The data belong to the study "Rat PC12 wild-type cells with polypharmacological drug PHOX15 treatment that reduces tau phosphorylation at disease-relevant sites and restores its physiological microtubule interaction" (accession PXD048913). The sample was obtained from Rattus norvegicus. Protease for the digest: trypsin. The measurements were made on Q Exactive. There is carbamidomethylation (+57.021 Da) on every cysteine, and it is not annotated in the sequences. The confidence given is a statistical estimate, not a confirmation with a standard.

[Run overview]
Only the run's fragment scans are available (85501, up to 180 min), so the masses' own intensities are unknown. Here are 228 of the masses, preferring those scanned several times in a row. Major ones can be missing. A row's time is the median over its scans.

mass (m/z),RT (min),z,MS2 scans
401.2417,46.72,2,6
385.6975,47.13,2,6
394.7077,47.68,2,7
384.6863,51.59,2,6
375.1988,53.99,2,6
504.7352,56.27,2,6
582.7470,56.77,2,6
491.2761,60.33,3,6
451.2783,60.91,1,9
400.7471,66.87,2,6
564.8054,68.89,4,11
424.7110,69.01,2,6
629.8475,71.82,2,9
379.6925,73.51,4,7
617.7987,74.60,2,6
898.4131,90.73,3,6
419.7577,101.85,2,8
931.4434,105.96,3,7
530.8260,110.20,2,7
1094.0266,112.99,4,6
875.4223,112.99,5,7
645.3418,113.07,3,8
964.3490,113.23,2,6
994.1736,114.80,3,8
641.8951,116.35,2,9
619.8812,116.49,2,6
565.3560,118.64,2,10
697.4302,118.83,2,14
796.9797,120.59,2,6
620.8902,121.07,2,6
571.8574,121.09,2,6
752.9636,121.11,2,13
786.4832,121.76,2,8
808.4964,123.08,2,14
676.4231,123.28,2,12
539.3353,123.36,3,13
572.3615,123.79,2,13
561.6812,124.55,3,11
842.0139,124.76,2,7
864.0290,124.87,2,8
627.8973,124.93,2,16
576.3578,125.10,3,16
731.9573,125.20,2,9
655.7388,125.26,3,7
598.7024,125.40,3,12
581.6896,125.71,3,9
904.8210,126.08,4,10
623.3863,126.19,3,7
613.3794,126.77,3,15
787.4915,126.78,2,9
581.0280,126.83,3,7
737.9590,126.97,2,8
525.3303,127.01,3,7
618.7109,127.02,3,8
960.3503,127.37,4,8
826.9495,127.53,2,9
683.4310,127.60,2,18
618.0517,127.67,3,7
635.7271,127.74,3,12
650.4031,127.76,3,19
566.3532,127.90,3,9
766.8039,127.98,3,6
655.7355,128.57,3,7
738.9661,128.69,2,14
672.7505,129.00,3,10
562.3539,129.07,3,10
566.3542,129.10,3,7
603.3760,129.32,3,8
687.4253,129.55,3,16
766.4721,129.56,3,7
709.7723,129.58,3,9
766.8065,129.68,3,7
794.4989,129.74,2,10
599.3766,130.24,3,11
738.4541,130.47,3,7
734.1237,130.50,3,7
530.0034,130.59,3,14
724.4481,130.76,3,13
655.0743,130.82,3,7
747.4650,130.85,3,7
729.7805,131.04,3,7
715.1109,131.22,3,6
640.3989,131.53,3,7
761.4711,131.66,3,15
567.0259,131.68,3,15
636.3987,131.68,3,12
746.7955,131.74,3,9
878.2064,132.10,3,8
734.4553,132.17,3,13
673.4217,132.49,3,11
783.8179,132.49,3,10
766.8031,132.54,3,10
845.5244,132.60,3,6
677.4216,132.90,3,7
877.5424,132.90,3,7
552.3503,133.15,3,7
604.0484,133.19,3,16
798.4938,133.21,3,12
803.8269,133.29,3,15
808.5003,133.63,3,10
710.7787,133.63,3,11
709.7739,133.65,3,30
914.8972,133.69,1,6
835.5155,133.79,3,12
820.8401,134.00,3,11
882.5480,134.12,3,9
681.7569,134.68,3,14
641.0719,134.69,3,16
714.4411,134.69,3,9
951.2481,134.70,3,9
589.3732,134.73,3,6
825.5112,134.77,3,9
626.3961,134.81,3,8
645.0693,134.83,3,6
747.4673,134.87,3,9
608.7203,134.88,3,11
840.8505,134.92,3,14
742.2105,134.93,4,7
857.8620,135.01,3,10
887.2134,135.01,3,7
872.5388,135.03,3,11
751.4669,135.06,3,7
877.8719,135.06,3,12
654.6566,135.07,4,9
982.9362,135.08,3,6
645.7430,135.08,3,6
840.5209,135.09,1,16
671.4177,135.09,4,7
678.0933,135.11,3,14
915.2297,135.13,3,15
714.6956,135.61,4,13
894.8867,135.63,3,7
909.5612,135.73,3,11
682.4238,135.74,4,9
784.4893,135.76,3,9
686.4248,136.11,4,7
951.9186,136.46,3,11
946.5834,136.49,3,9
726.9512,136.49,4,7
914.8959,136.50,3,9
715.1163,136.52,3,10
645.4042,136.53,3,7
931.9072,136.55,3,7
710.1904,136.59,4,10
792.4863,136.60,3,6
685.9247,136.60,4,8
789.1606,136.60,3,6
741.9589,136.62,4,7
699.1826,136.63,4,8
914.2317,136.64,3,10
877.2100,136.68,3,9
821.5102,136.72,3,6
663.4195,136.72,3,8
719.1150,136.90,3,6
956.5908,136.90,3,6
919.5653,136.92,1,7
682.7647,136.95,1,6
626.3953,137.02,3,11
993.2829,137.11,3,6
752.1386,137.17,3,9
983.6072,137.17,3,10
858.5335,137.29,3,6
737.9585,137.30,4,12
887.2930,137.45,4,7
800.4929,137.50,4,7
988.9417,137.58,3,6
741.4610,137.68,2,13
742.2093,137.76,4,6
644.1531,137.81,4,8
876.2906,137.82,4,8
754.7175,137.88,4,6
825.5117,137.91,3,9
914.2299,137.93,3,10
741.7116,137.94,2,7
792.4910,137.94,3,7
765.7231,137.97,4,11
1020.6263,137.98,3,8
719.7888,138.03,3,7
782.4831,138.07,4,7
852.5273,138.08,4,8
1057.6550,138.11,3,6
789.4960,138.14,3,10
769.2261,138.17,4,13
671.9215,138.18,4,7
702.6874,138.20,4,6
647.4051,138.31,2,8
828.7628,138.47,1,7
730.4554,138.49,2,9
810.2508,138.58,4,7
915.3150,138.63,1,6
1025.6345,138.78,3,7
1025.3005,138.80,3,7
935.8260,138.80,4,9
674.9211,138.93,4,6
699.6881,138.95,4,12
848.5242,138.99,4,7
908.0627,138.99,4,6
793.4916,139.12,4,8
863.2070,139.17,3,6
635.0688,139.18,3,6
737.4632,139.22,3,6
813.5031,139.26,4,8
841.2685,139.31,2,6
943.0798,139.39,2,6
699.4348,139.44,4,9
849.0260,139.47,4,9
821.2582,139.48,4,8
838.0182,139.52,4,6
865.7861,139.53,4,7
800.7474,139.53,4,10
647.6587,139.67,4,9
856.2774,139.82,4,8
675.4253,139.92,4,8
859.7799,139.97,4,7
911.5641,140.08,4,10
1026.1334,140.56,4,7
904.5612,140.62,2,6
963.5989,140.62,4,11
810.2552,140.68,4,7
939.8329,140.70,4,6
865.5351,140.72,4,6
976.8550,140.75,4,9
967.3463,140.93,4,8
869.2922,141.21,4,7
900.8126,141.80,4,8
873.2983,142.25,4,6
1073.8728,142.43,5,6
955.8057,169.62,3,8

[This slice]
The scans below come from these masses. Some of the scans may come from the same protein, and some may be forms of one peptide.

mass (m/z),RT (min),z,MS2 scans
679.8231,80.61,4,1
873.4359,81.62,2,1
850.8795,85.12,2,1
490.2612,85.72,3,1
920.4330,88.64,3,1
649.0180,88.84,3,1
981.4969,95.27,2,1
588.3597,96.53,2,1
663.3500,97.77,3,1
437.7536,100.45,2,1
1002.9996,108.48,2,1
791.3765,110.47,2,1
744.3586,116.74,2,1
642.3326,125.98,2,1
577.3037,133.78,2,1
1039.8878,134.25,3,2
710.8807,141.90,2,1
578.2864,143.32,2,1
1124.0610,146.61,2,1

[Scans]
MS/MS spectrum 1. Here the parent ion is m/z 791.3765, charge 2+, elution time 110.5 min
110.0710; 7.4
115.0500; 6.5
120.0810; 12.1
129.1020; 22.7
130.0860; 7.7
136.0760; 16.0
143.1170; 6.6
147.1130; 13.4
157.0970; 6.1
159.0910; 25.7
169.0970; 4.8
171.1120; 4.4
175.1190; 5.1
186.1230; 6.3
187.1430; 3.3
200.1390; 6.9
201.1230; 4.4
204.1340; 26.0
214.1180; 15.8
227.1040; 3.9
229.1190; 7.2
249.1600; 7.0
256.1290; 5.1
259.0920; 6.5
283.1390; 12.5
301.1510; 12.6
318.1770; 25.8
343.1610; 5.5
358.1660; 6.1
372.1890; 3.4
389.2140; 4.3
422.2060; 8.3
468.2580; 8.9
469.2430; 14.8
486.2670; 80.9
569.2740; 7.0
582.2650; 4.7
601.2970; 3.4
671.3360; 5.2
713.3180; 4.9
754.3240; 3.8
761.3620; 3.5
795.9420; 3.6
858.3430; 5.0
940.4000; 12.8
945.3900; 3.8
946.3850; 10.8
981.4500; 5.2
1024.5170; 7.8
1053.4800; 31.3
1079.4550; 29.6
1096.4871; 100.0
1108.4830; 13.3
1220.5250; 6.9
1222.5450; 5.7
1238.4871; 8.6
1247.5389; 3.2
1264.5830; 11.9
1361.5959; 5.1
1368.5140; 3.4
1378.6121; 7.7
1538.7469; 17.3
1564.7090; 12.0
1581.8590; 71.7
Assigned peaks:
  1096.4871 b8
  486.2670 y5
  1079.4550 b8-NH3
  204.1340 y2
  318.1770 y3
  159.0910 Imm-W
  129.1020 a1
  136.0760 Imm-Y
  469.2430 y5-NH3
  147.1130 y1
  301.1510 y6++
  283.1390 int. PAN
  120.0810 Imm-F
  1264.5830 b10
  1378.6121 b11
  130.0860 y1-NH3
  186.1230 y2-H2O
  157.0970 b1
  1222.5450 y11-NH3
  981.4500 b7
  1361.5959 b11-NH3
  169.0970 int. PA
  582.2650 int. DRYF
  389.2140 y4
  372.1890 y4-NH3
  601.2970 y6
  1247.5389 b10-NH3
Sequences that fit:
- [+43.0058]-LWGDRYFDPANGK, 90%

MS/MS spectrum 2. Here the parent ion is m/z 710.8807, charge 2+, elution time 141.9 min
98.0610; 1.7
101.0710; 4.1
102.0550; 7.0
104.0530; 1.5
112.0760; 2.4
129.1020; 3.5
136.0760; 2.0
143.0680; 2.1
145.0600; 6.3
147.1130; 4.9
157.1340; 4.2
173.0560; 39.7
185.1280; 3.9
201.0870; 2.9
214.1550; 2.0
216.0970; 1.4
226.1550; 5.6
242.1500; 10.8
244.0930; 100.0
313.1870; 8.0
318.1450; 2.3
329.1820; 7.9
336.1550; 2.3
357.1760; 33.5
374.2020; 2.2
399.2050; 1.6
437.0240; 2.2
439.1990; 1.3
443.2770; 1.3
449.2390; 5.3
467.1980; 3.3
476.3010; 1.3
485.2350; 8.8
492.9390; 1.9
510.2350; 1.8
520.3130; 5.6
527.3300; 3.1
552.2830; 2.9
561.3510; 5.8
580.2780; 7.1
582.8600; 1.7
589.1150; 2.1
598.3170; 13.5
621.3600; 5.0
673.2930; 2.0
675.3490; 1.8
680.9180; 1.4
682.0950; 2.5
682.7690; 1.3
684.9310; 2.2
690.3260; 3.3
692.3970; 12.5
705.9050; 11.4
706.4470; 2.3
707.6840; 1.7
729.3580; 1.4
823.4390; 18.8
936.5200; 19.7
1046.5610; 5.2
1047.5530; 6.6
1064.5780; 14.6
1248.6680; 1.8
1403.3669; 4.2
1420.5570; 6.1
Assigned peaks:
  244.0930 b2
  173.0560 b1
  357.1760 b3
  936.5200 y8
  823.4390 y7
  1064.5780 y9
  598.3170 b5
  692.3970 y6
  242.1500 int. LQ
  485.2350 b4
  313.1870 int. ALQ
  329.1820 a3
  102.0550 Imm-E
  1047.5530 y9-NH3
  145.0600 a1
  520.3130 y4
  226.1550 y2-H2O
  449.2390 int. ATYL
  1046.5610 y9-H2O
  621.3600 y5
  147.1130 y1
  157.1340 int. AL-CO
  101.0710 Imm-Q
  185.1280 int. AL
  129.1020 y1-H2O
  467.1980 int. MATY
  336.1550 int. ATY
  318.1450 int. ATY-H2O
  214.1550 int. LQ-CO
  136.0760 Imm-Y
  104.0530 Imm-M
  729.3580 b6
  216.0970 a2
Sequences that fit:
- [+43.0058]-EALQLMATYLPK, 90%

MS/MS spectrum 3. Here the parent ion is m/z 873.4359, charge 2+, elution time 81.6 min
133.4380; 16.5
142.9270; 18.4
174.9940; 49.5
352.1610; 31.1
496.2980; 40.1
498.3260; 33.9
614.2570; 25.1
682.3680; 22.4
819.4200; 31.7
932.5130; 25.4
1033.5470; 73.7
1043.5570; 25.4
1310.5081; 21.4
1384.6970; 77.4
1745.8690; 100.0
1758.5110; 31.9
Assigned peaks:
  1745.8690 p
  1384.6970 y12
  1033.5470 y9
  496.2980 y4
  819.4200 y7
  352.1610 int. DVH
  932.5130 y8
  614.2570 b5
  682.3680 y6
Sequences that fit:
- FDVHDVTLHADAIHR, 99%

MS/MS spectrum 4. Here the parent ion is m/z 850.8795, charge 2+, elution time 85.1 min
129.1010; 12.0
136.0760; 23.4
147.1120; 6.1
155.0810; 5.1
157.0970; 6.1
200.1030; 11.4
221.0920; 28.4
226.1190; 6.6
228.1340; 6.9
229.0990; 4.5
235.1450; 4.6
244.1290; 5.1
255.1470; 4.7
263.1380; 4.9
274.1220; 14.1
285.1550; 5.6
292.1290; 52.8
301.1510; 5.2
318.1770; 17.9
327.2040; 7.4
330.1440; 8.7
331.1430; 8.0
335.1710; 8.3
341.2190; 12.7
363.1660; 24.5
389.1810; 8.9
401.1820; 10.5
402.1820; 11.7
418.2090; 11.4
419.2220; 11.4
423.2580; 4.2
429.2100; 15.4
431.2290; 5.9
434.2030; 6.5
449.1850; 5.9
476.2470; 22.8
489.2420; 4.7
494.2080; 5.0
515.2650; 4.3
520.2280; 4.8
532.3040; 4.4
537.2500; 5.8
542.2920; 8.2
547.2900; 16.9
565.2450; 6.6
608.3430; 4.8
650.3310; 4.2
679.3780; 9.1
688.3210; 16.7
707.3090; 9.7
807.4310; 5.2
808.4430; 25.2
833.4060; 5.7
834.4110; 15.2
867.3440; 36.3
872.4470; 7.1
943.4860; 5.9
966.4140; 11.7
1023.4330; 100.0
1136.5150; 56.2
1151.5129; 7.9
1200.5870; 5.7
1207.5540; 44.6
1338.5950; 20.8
Assigned peaks:
  1023.4330 y10
  1136.5150 y11
  292.1290 b3
  1207.5540 y12
  867.3440 y8
  221.0920 b2
  363.1660 b4
  136.0760 Imm-Y
  476.2470 y5
  1338.5950 y13
  318.1770 y3
  547.2900 y6
  834.4110 b9
  274.1220 b3-H2O
  341.2190 int. ALGV
  129.1010 y1-H2O
  966.4140 y9
  200.1030 int. GAA
  419.2220 y4
  707.3090 y7
  335.1710 a4
  331.1430 int. GAAM
  565.2450 b6
  147.1120 y1
  157.0970 int. GV
  537.2500 a6
  301.1510 y3-NH3
  244.1290 y2-NH3
  494.2080 b5
Sequences that fit:
- YGAAMALGVCCAGTGNK, 99%

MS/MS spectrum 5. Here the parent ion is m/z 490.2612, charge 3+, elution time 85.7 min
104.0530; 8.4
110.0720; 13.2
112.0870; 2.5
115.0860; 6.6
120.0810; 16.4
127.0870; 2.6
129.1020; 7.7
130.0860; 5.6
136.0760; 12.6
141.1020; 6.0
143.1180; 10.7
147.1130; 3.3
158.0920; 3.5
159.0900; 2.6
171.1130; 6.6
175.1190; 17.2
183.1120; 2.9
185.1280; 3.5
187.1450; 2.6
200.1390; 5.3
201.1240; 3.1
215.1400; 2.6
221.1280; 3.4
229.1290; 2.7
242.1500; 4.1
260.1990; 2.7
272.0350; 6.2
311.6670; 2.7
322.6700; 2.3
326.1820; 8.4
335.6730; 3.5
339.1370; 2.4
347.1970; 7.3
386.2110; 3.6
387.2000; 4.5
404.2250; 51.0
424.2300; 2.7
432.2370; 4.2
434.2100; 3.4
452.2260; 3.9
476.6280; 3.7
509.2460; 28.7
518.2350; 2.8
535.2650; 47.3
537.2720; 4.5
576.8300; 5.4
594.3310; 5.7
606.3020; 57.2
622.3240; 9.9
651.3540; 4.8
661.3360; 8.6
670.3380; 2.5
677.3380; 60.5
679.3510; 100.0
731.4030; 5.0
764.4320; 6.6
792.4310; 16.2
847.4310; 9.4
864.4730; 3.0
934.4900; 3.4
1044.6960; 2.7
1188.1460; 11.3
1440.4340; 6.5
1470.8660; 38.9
Assigned peaks:
  679.3510 b8
  677.3380 y7
  606.3020 y6
  404.2250 y4
  535.2650 y5
  509.2460 b6
  175.1190 y1
  792.4310 b9
  110.0720 Imm-H
  143.1180 int. LG-CO
  622.3240 b7
  847.4310 y9
  661.3360 b8-H2O
  104.0530 Imm-M
  347.1970 y3
  171.1130 int. LG
  594.3310 a7
  651.3540 a8
  387.2000 y4-NH3
  432.2370 b10++
  242.1500 int. GLA
  452.2260 b5
  386.2110 y4-H2O
  185.1280 int. LA
  158.0920 y1-NH3
  434.2100 b5-H2O
  201.1240 int. SL
  183.1120 int. SL-H2O
  518.2350 y5-NH3
  424.2300 y9++
  311.6670 b7++
  229.1290 y2-NH3
  112.0870 Imm-R-NH3
  339.1370 b4
Sequences that fit:
- HGGSLGLGLAAMGTAR, 99%

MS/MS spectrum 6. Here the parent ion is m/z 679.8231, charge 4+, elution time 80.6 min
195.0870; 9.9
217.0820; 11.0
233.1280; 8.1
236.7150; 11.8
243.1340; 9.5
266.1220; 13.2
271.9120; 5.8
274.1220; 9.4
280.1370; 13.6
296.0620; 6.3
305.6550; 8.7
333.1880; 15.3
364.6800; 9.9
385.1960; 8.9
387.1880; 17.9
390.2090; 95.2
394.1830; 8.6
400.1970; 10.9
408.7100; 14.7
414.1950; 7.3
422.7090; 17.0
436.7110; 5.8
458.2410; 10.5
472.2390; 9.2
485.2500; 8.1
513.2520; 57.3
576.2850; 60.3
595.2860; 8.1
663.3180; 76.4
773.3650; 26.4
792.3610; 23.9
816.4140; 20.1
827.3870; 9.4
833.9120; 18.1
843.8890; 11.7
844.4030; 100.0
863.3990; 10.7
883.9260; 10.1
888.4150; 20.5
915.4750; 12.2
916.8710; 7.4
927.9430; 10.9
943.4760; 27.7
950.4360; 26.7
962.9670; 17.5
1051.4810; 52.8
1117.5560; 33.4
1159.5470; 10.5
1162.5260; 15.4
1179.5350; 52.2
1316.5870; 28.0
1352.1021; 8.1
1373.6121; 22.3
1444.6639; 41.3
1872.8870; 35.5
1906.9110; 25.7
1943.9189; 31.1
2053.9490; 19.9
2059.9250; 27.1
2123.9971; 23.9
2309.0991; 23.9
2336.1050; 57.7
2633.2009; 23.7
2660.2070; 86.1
Assigned peaks:
  844.4030 b7
  390.2090 y4
  663.3180 y6
  576.2850 y5
  513.2520 b4
  1051.4810 y10
  1179.5350 y11
  1444.6639 y14
  1872.8870 y18
  1943.9189 y19
  1316.5870 y12
  943.4760 b8
  950.4360 y9
  773.3650 b6
  1906.9110 b18-H2O
  2309.0991 b21-H2O
  792.3610 y7
  2123.9971 b20-NH3
  1373.6121 y13
  816.4140 a7
  2053.9490 b19
  387.1880 b6++
  962.9670 b18++
  422.7090 b7++
  1162.5260 y11-NH3
  333.1880 y3
  280.1370 y5-NH3++
  266.1220 int. HQ
  915.4750 a8
  843.8890 y16++
  217.0820 int. SE
  927.9430 y18-H2O++
  863.3990 y8
  1159.5470 b10
  883.9260 b16++
  195.0870 int. GH
  243.1340 int. EL
  827.3870 b7-NH3
  472.2390 b8++
  385.1960 b3
  305.6550 b5++
  394.1830 int. AGHQ
  414.1950 b7-NH3++
Sequences that fit:
- NNRQPYAVSELAGHQTSAESWGTGR, 99%

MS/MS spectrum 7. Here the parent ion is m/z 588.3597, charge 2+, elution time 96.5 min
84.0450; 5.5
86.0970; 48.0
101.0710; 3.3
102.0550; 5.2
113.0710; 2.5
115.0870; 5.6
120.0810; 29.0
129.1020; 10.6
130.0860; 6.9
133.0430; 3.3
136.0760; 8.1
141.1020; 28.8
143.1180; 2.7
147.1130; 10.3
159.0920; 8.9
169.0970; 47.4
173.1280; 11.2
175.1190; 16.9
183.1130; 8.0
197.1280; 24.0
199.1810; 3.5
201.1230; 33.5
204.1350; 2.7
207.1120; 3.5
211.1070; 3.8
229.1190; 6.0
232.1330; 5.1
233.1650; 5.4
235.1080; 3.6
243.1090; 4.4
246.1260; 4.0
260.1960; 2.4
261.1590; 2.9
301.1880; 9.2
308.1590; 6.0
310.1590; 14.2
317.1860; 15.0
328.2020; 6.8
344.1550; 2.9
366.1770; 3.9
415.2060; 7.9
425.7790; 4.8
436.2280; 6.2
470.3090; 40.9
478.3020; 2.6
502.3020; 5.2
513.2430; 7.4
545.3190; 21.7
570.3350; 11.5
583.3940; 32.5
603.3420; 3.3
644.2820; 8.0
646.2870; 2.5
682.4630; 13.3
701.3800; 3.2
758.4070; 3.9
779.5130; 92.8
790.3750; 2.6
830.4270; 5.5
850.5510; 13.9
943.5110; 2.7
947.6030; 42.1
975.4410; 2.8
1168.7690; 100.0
Assigned peaks:
  779.5130 y7
  86.0970 Imm-L/I
  169.0970 int. PA
  947.6030 y9
  470.3090 y4
  201.1230 a2
  583.3940 y5
  141.1020 int. PA-CO
  197.1280 int. VP
  175.1190 y1
  850.5510 y8
  682.4630 y6
  308.1590 b3-H2O
  229.1190 b2
  84.0450 Imm-E-H2O
  102.0550 a1
  425.7790 y8++
  211.1070 b2-H2O
  478.3020 int. PAPVL
Sequences that fit:
- EVPAPVLPVVR, 99%

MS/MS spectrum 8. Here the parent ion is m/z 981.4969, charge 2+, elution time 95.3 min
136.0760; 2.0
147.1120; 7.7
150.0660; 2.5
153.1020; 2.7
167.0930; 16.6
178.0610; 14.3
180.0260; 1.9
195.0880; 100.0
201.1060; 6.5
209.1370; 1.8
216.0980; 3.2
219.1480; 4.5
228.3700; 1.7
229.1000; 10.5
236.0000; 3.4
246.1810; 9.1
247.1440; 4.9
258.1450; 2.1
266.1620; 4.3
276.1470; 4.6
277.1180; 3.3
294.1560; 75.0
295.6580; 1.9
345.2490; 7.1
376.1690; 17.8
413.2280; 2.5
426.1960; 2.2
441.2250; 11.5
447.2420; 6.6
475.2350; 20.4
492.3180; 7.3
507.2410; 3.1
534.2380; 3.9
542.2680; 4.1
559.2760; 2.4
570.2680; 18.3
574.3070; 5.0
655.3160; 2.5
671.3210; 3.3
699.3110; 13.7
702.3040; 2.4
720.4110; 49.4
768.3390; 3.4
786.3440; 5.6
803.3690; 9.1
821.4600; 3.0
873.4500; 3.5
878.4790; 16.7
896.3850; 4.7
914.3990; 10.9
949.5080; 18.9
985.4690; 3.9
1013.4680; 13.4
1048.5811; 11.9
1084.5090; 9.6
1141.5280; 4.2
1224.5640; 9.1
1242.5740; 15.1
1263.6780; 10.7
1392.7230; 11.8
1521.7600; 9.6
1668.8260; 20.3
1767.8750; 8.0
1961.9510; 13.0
Assigned peaks:
  195.0880 b2
  294.1560 b3
  720.4110 y6
  475.2350 int. PMFV
  1668.8260 y15
  949.5080 y9
  570.2680 b5
  376.1690 int. PMF
  878.4790 y8
  167.0930 a2
  1242.5740 b12
  699.3110 b6
  1013.4680 b9
  1048.5811 y10
  1392.7230 y13
  441.2250 b4
  914.3990 b8
  1263.6780 y12
  229.1000 int. PM
  1084.5090 b10
  1521.7600 y14
  246.1810 y2
  1224.5640 b12-H2O
  147.1120 y1
  492.3180 y4
  345.2490 y3
  201.1060 int. PM-CO
  786.3440 b7
  574.3070 int. PMFVV
  247.1440 int. VF
  896.3850 b8-H2O
  276.1470 b3-H2O
  219.1480 int. VF-CO
  266.1620 a3
  1141.5280 b11
  542.2680 a5
  985.4690 a9
  534.2380 b10-NH3++
  768.3390 b7-H2O
  277.1180 int. FE
  216.0980 int. SQ
  507.2410 b9++
  821.4600 y7
  413.2280 a4
Sequences that fit:
- GHVFEESQVAGTPMFVVK, 99%

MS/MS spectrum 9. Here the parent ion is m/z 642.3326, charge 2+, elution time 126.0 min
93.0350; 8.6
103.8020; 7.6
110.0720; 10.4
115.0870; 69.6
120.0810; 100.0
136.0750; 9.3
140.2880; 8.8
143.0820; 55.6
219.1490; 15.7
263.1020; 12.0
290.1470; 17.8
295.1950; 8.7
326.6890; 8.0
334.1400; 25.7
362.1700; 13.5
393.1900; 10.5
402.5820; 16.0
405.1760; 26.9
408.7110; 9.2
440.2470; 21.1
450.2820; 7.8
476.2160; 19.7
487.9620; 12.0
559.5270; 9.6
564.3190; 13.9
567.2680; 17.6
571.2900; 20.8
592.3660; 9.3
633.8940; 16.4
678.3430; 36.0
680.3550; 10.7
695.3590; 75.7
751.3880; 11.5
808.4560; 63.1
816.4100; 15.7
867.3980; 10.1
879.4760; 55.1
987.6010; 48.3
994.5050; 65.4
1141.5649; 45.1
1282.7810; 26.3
Assigned peaks:
  120.0810 Imm-F
  695.3590 y5
  115.0870 a1
  994.5050 y8
  808.4560 y6
  143.0820 b1
  879.4760 y7
  1141.5649 y9
  678.3430 y5-NH3
  405.1760 b3
  440.2470 y7++
  571.2900 y9++
  476.2160 b4
  290.1470 b2
  564.3190 y4
  263.1020 int. FD
  450.2820 y3
Sequences that fit:
- [+43.0058]-VFDAIMNFRK, 85%

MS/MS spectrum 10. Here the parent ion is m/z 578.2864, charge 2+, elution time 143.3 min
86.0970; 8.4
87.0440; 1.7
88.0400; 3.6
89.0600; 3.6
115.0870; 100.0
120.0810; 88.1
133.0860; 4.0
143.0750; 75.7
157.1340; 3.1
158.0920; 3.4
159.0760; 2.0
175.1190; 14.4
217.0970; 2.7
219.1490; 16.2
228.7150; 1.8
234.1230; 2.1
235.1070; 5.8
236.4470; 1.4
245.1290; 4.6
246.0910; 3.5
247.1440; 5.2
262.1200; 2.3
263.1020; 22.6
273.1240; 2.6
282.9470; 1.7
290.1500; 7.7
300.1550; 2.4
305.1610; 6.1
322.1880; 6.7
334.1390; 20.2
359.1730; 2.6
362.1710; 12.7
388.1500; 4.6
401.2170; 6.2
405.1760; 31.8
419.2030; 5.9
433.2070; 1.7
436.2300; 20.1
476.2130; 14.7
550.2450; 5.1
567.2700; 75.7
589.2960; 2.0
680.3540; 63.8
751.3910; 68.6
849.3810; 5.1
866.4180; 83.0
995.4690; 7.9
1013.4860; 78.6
Against scan 9, the neutral mass is about 128.09 Da lighter. Recurring here: scan 9's b2, b3 and b4. Shifted by that mass: that scan's y3 to 322.1880 (y2 here), y4 to 436.2300 (y3 here), y5 to 567.2700 (y4 here), y6 to 680.3540 (y5 here), y7 to 751.3910 (y6 here).
Assigned peaks:
  115.0870 a1
  120.0810 Imm-F
  866.4180 y7
  1013.4860 y8
  567.2700 y4
  751.3910 y6
  680.3540 y5
  405.1760 b3
  263.1020 int. FD
  334.1390 int. FDA
  436.2300 y3
  476.2130 b4
  175.1190 y1
  86.0970 Imm-L/I
  995.4690 y8-H2O
  290.1500 b2
  322.1880 y2
  305.1610 y2-NH3
  419.2030 y3-NH3
  235.1070 int. FD-CO
  550.2450 y4-NH3
  88.0400 Imm-D
  246.0910 int. MN
  158.0920 y1-NH3
  359.1730 int. IMN
  300.1550 int. DAI
  262.1200 int. NF
  234.1230 int. NF-CO
  589.2960 b5
Sequences that fit:
- [+43.0058]-VFDAIMNFR, 85%

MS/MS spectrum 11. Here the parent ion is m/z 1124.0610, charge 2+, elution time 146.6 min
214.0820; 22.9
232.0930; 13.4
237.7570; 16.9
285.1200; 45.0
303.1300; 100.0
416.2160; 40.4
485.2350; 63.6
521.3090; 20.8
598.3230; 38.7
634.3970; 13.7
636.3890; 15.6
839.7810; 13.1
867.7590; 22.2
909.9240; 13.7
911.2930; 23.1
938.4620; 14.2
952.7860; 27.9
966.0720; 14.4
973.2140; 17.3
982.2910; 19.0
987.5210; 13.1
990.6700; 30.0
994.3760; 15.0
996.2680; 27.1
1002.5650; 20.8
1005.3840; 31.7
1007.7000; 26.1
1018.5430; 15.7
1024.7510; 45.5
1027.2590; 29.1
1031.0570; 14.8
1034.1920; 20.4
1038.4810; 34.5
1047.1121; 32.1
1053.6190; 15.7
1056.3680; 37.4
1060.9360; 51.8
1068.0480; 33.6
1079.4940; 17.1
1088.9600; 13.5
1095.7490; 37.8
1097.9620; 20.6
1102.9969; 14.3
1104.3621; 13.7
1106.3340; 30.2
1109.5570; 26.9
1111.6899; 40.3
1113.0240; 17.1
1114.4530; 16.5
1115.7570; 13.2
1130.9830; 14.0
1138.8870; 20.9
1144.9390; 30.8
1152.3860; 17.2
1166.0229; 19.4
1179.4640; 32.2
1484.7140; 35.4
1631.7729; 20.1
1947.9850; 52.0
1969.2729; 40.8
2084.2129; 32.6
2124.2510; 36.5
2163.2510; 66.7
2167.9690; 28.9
Assigned peaks:
  303.1300 b3
  485.2350 b5-H2O
  285.1200 b3-H2O
  416.2160 b4
  598.3230 b6-H2O
  1484.7140 y12
  214.0820 b2-H2O
  521.3090 y4
  1631.7729 y13
  634.3970 y5
  232.0930 b2
Sequences that fit:
- [+43.0058]-STAISLFYELSENDLNFIK, 40%

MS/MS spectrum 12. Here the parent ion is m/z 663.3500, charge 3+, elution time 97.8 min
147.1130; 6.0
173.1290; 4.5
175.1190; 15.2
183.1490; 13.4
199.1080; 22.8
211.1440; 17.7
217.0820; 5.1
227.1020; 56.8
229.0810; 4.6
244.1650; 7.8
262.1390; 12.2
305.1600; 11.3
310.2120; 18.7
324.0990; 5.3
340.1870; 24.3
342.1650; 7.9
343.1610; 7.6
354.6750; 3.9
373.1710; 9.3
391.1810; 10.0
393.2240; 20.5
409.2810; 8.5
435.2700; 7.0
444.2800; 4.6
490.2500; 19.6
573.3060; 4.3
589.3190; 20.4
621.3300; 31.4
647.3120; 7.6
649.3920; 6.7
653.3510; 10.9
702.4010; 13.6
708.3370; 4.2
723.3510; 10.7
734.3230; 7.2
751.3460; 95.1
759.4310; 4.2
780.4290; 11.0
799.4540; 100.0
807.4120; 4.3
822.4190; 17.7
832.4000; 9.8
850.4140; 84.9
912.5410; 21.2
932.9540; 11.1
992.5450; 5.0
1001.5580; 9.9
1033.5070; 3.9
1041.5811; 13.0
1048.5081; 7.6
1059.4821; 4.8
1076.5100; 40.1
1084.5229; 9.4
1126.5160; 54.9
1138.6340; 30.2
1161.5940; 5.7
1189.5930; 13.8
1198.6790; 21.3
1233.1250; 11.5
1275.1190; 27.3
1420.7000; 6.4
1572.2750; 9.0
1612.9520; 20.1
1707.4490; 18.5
Assigned peaks:
  799.4540 y7
  751.3460 b6
  850.4140 b7
  227.1020 int. PE
  1076.5100 b9
  1138.6340 y10
  340.1870 int. PEL
  199.1080 int. PE-CO
  912.5410 y8
  589.3190 y5
  490.2500 y4
  310.2120 int. PLV
  822.4190 a7
  211.1440 int. LP
  1189.5930 b10
  702.4010 y6
  183.1490 int. LP-CO
  1041.5811 y9
  262.1390 y2
  653.3510 int. PLVVED
  723.3510 a6
  391.1810 y3
  832.4000 b7-H2O
  373.1710 y3-H2O
  409.2810 int. PLVV
  1048.5081 a9
  734.3230 b6-NH3
  649.3920 int. PELPLV
  147.1130 y1
  1161.5940 a10
  1059.4821 b9-NH3
Sequences that fit:
- [+43.0058]-GHRVEEVPELPLVVEDK, 65%

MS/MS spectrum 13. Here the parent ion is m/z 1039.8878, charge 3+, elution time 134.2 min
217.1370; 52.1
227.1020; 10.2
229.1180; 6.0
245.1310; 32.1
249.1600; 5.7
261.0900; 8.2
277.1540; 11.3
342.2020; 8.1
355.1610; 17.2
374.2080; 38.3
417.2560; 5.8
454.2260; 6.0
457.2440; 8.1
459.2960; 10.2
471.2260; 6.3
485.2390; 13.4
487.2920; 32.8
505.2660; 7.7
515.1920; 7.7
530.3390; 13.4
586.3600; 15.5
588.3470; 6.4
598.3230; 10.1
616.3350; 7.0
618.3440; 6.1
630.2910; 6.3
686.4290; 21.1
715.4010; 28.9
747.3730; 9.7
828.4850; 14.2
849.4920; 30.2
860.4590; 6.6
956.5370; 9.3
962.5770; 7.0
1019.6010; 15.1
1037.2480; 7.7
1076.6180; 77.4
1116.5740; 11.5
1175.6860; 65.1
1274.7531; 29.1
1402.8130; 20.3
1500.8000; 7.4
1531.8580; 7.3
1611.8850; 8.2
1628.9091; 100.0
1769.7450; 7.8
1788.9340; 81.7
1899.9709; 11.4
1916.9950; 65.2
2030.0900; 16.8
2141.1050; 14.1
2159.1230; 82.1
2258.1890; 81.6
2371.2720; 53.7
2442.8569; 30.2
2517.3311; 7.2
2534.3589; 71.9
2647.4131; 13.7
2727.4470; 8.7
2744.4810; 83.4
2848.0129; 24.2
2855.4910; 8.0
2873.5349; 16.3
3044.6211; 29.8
Assigned peaks:
  1628.9091 y15
  2744.4810 y24
  2159.1230 y19
  1788.9340 y16
  2258.1890 y20
  1076.6180 y10
  2534.3589 y22
  1916.9950 y17
  1175.6860 y11
  2371.2720 y21
  217.1370 a2
  374.2080 int. PIY
  487.2920 int. PIYL
  245.1310 b2
  849.4920 y7
  1274.7531 y12
  715.4010 int. PIYLVE
  686.4290 y6
  1402.8130 y13
  355.1610 int. PEQ
  2030.0900 y18
  2873.5349 y25
  586.3600 int. PIYLV
  1019.6010 y9
  2141.1050 y19-H2O
  2647.4131 y23
  530.3390 y4
  1899.9709 y17-NH3
  277.1540 int. IY
  227.1020 int. EP
  747.3730 b6
  2727.4470 y24-NH3
  261.0900 int. ME
  1611.8850 y15-NH3
  342.2020 int. LVE
  2855.4910 y25-H2O
  505.2660 int. YLVE
  515.1920 int. QCPE
  1531.8580 y14
  2517.3311 y22-NH3
  962.5770 y8
  860.4590 b7
  588.3470 y11++
  471.2260 b4
  454.2260 int. PEQV
  229.1180 int. VE
  417.2560 y3
  249.1600 int. IY-CO
Sequences that fit:
- LMEPIYLVEIQCPEQVVGGIYGVLNRK, 99%

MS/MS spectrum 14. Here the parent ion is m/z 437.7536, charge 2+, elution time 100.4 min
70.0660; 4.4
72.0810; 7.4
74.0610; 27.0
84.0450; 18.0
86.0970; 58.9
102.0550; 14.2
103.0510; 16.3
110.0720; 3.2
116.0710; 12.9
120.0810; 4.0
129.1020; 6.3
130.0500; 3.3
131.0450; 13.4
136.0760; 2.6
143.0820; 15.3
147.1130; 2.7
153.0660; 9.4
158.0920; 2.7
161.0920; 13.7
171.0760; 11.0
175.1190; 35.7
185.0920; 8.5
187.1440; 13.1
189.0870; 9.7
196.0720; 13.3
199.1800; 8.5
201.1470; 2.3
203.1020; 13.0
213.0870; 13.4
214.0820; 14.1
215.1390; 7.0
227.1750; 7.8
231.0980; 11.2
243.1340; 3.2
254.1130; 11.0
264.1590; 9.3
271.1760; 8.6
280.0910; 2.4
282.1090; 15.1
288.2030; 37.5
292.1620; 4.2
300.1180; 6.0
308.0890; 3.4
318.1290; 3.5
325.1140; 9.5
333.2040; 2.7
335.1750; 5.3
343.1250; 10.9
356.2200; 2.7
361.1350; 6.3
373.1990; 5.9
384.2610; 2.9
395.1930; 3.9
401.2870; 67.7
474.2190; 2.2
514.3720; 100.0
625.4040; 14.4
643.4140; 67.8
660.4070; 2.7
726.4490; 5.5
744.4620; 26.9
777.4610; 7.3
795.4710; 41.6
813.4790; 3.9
Assigned peaks:
  514.3720 y4
  401.2870 y3
  86.0970 Imm-L/I
  288.2030 y2
  175.1190 y1
  343.1250 b4-H2O
  271.1760 y2-NH3
  361.1350 b4
  384.2610 y3-NH3
  158.0920 y1-NH3
  474.2190 b5
Sequences that fit:
- ADSSLLLR, 90%

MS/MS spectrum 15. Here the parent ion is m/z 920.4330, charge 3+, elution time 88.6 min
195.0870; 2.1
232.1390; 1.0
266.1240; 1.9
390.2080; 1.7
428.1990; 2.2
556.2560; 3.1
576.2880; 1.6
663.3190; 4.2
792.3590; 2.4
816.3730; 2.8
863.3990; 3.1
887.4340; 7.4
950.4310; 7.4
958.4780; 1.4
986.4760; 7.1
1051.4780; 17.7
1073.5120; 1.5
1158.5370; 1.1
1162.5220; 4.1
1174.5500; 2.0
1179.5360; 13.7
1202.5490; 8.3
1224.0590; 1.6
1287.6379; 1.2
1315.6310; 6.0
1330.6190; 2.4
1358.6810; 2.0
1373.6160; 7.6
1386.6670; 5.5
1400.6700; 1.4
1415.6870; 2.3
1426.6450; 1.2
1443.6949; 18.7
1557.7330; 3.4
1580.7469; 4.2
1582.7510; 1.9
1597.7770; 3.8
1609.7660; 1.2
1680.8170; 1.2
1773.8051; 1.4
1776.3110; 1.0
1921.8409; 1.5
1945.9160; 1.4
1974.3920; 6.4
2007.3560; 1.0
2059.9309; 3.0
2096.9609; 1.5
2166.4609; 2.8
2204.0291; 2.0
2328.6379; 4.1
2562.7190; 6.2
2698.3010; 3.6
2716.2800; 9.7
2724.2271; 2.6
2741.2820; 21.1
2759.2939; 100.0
Against scan 6, the neutral mass is about 43.01 Da heavier. Shared peaks include that scan's y5, y6, y7, y8, y9, y10, y11 and y13. Moved by the same mass: scan 6's b3 to 428.1990, b4 to 556.2560, b6 to 816.3730, b8 to 986.4760, b10 to 1202.5490.
Assigned peaks:
  2759.2939 p
  1443.6949 b13
  1051.4780 y10
  1179.5360 y11
  1202.5490 b10
  1373.6160 y13
  950.4310 y9
  986.4760 b8
  1315.6310 b11
  1386.6670 b12
  663.3190 y6
  1580.7469 b14
  1557.7330 y15
  556.2560 b4
  863.3990 y8
  816.3730 b6
  792.3590 y7
  428.1990 b3
  195.0870 int. GH
  2204.0291 y21
  1174.5500 a10
  1358.6810 a12
  266.1240 int. HQ
  390.2080 y4
  576.2880 y5
  2096.9609 b19
  1073.5120 b9
  958.4780 a8
  1773.8051 y17
  1287.6379 a11
  232.1390 y2
Sequences that fit:
- [+43.0058]-NNRQPYAVSELAGHQTSAESWGTGR, 85%

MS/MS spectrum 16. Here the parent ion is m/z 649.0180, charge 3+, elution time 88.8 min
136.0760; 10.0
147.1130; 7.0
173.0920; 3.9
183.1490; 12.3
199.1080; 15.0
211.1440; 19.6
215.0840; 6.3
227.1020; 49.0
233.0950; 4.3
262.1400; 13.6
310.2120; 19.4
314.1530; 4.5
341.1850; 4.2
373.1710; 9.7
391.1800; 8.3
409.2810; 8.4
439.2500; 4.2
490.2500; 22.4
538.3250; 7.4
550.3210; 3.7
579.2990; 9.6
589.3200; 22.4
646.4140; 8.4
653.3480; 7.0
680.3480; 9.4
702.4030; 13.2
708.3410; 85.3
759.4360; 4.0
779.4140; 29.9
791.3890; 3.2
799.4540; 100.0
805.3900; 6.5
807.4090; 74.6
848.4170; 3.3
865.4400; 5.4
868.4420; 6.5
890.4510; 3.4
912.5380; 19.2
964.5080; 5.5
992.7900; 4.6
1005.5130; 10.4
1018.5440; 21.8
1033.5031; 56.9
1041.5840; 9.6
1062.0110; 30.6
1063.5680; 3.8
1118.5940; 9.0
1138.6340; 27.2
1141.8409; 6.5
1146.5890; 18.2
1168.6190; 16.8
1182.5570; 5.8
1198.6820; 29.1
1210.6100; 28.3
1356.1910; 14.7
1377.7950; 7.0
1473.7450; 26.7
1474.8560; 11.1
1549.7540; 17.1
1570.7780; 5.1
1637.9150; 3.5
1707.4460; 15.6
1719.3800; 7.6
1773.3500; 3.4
Assigned peaks:
  799.4540 y7
  708.3410 b6
  807.4090 b7
  1033.5031 b9
  227.1020 int. PE
  779.4140 a7
  1138.6340 y10
  490.2500 y4
  589.3200 y5
  211.1440 int. LP
  310.2120 int. PLV
  912.5380 y8
  1146.5890 b10
  199.1080 int. PE-CO
  262.1400 y2
  702.4030 y6
  183.1490 int. LP-CO
  1005.5130 a9
  373.1710 y3-H2O
  579.2990 b5
  1041.5840 y9
  680.3480 a6
  1118.5940 a10
  409.2810 int. PLVV
  391.1800 y3
  538.3250 int. PLVVE
  147.1130 y1
  653.3480 int. PLVVED
  550.3210 int. PELPL
Sequences that fit:
- GHRVEEVPELPLVVEDK, 99%

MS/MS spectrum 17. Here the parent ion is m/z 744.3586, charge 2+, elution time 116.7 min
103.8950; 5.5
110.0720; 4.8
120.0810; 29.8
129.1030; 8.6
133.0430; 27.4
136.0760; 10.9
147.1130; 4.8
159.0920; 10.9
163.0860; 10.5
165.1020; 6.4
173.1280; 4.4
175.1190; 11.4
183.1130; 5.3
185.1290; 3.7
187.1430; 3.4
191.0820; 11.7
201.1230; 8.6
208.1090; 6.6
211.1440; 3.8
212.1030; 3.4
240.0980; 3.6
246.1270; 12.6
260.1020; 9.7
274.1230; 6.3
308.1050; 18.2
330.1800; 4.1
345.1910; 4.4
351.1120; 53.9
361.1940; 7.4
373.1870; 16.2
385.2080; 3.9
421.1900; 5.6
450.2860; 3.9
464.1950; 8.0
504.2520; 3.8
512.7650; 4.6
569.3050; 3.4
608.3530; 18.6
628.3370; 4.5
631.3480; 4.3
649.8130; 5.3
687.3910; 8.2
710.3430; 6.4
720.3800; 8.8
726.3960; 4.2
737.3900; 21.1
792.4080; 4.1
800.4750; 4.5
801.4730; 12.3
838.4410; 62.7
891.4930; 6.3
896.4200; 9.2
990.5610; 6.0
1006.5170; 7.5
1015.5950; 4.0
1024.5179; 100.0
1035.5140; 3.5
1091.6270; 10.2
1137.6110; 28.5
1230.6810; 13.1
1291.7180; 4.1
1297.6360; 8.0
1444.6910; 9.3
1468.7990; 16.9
Assigned peaks:
  1024.5179 y8
  838.4410 y7
  351.1120 b2
  120.0810 Imm-F
  1137.6110 y9
  133.0430 Imm-C(cam)
  737.3900 y6
  608.3530 y5
  246.1270 int. CI-CO
  191.0820 b1
  159.0920 Imm-W
  163.0860 a1
  129.1030 y1-H2O
  464.1950 b3
  1297.6360 y10
  1006.5170 y8-H2O
  274.1230 int. CI
  147.1130 y1
  512.7650 y8++
  450.2860 y3
  504.2520 y8-NH3++
  569.3050 y9++
Sequences that fit:
- [+43.0058]-FCIWTESAFRK, 85%

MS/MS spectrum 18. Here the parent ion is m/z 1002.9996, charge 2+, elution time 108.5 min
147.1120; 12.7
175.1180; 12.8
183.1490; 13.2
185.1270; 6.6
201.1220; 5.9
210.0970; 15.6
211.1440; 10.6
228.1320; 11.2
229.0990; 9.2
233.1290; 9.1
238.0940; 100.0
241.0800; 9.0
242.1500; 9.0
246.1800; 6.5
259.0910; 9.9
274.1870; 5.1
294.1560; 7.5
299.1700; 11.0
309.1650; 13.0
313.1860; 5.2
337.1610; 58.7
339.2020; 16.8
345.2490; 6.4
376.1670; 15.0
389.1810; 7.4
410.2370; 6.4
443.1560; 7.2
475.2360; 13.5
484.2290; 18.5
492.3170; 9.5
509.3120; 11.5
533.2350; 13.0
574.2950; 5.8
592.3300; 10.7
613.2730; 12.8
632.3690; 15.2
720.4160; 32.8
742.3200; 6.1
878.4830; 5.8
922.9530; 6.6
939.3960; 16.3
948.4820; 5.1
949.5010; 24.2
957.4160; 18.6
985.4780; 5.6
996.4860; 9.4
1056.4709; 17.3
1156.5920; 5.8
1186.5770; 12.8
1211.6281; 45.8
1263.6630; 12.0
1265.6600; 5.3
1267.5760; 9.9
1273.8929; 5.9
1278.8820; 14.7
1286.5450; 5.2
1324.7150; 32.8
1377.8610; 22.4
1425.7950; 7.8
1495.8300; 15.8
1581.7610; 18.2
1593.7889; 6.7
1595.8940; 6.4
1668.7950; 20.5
Against scan 8, the neutral mass is about 43.01 Da heavier. Recurring here: that scan's y1, y2, y3, y4, y6, y8, y9 and y12. Moved by the same mass: scan 8's b2 to 238.0940, b3 to 337.1610, b4 to 484.2290, b5 to 613.2730, b6 to 742.3200.
Assigned peaks:
  238.0940 b2
  337.1610 b3
  720.4160 y6
  949.5010 y9
  957.4160 b8
  484.2290 b4
  1056.4709 b9
  939.3960 b8-H2O
  210.0970 a2
  376.1670 int. PMF
  475.2360 int. PMFV
  309.1650 a3
  613.2730 b5
  147.1120 y1
  1263.6630 y12
  228.1320 int. QV
  299.1700 int. QVA
  259.0910 int. EE
  1267.5760 b12-H2O
  492.3170 y4
  229.0990 int. PM
  241.0800 int. EE-H2O
  246.1800 y2
  345.2490 y3
  742.3200 b6
  878.4830 y8
Sequences that fit:
- [+43.0058]-GHVFEESQVAGTPMFVVK, 85%

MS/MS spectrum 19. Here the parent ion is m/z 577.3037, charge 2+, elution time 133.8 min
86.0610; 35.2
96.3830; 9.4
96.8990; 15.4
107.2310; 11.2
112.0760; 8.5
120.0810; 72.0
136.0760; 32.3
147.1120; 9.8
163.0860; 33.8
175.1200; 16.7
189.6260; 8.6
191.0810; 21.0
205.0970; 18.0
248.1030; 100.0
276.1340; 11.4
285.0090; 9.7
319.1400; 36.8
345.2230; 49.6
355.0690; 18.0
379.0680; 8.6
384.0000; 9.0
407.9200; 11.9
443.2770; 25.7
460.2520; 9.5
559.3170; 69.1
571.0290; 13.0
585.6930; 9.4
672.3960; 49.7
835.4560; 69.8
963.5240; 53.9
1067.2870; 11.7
Assigned peaks:
  248.1030 b2
  120.0810 Imm-F
  835.4560 y7
  559.3170 y5
  963.5240 y9
  672.3960 y6
  345.2230 y3
  319.1400 b3
  163.0860 a1
  136.0760 Imm-Y
  191.0810 b1
  175.1200 y1
  460.2520 y4
Sequences that fit:
- [+43.0058]-FGAYIVDGLR, 90%

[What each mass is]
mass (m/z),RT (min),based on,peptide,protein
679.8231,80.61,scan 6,NNRQPYAVSELAGHQTSAESWGTGR,Rpl4
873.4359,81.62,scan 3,FDVHDVTLHADAIHR,Eef2
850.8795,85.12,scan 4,YGAAMALGVCCAGTGNK,Psmd1
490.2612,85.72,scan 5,HGGSLGLGLAAMGTAR,Psmd1
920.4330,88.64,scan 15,[+43.0058]-NNRQPYAVSELAGHQTSAESWGTGR,Rpl4
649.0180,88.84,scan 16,GHRVEEVPELPLVVEDK,a variant or close relative of Rpl4
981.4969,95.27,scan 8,GHVFEESQVAGTPMFVVK,Eef2
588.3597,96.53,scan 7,EVPAPVLPVVR,Usp39
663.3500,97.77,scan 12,[+43.0058]-GHRVEEVPELPLVVEDK (uncertain),"a variant or close relative of Rpl4, if the peptide is right"
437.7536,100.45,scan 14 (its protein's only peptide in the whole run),ADSSLLLR,Trim29 (rests on one peptide)
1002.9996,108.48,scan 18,[+43.0058]-GHVFEESQVAGTPMFVVK,Eef2
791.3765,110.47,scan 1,[+43.0058]-LWGDRYFDPANGK,Eef2
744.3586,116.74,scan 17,[+43.0058]-FCIWTESAFRK,Rpl4
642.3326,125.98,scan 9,[+43.0058]-VFDAIMNFRK,Eef2
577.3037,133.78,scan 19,[+43.0058]-FGAYIVDGLR,Acaca
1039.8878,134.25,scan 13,LMEPIYLVEIQCPEQVVGGIYGVLNRK,Eef2
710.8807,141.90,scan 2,[+43.0058]-EALQLMATYLPK,Psmd1
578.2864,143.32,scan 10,[+43.0058]-VFDAIMNFR,Eef2
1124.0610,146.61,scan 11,[+43.0058]-STAISLFYELSENDLNFIK (only a guess),"Eef2, if the peptide is right"

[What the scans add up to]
- Scans 1, 3, 8, 9, 10, 13 and 18: 6 peptides of Elongation factor 2 (Eef2, P05197). These scans cover residues 260-272, 300-309, 702-716, 740-766 and 768-785 of its 858 residues. Scan 11 may belong here too.
- Scans 2, 4 and 5: 3 peptides of 26S proteasome non-ATPase regulatory subunit 1 (Psmd1, O88761). These scans cover residues 418-429, 475-490 and 650-666 of its 953 residues.
- Scans 6, 15, 16 and 17: 3 peptides of Large ribosomal subunit protein uL4 (Rpl4, P50878) or of its close relatives. Scan 12 may belong here too.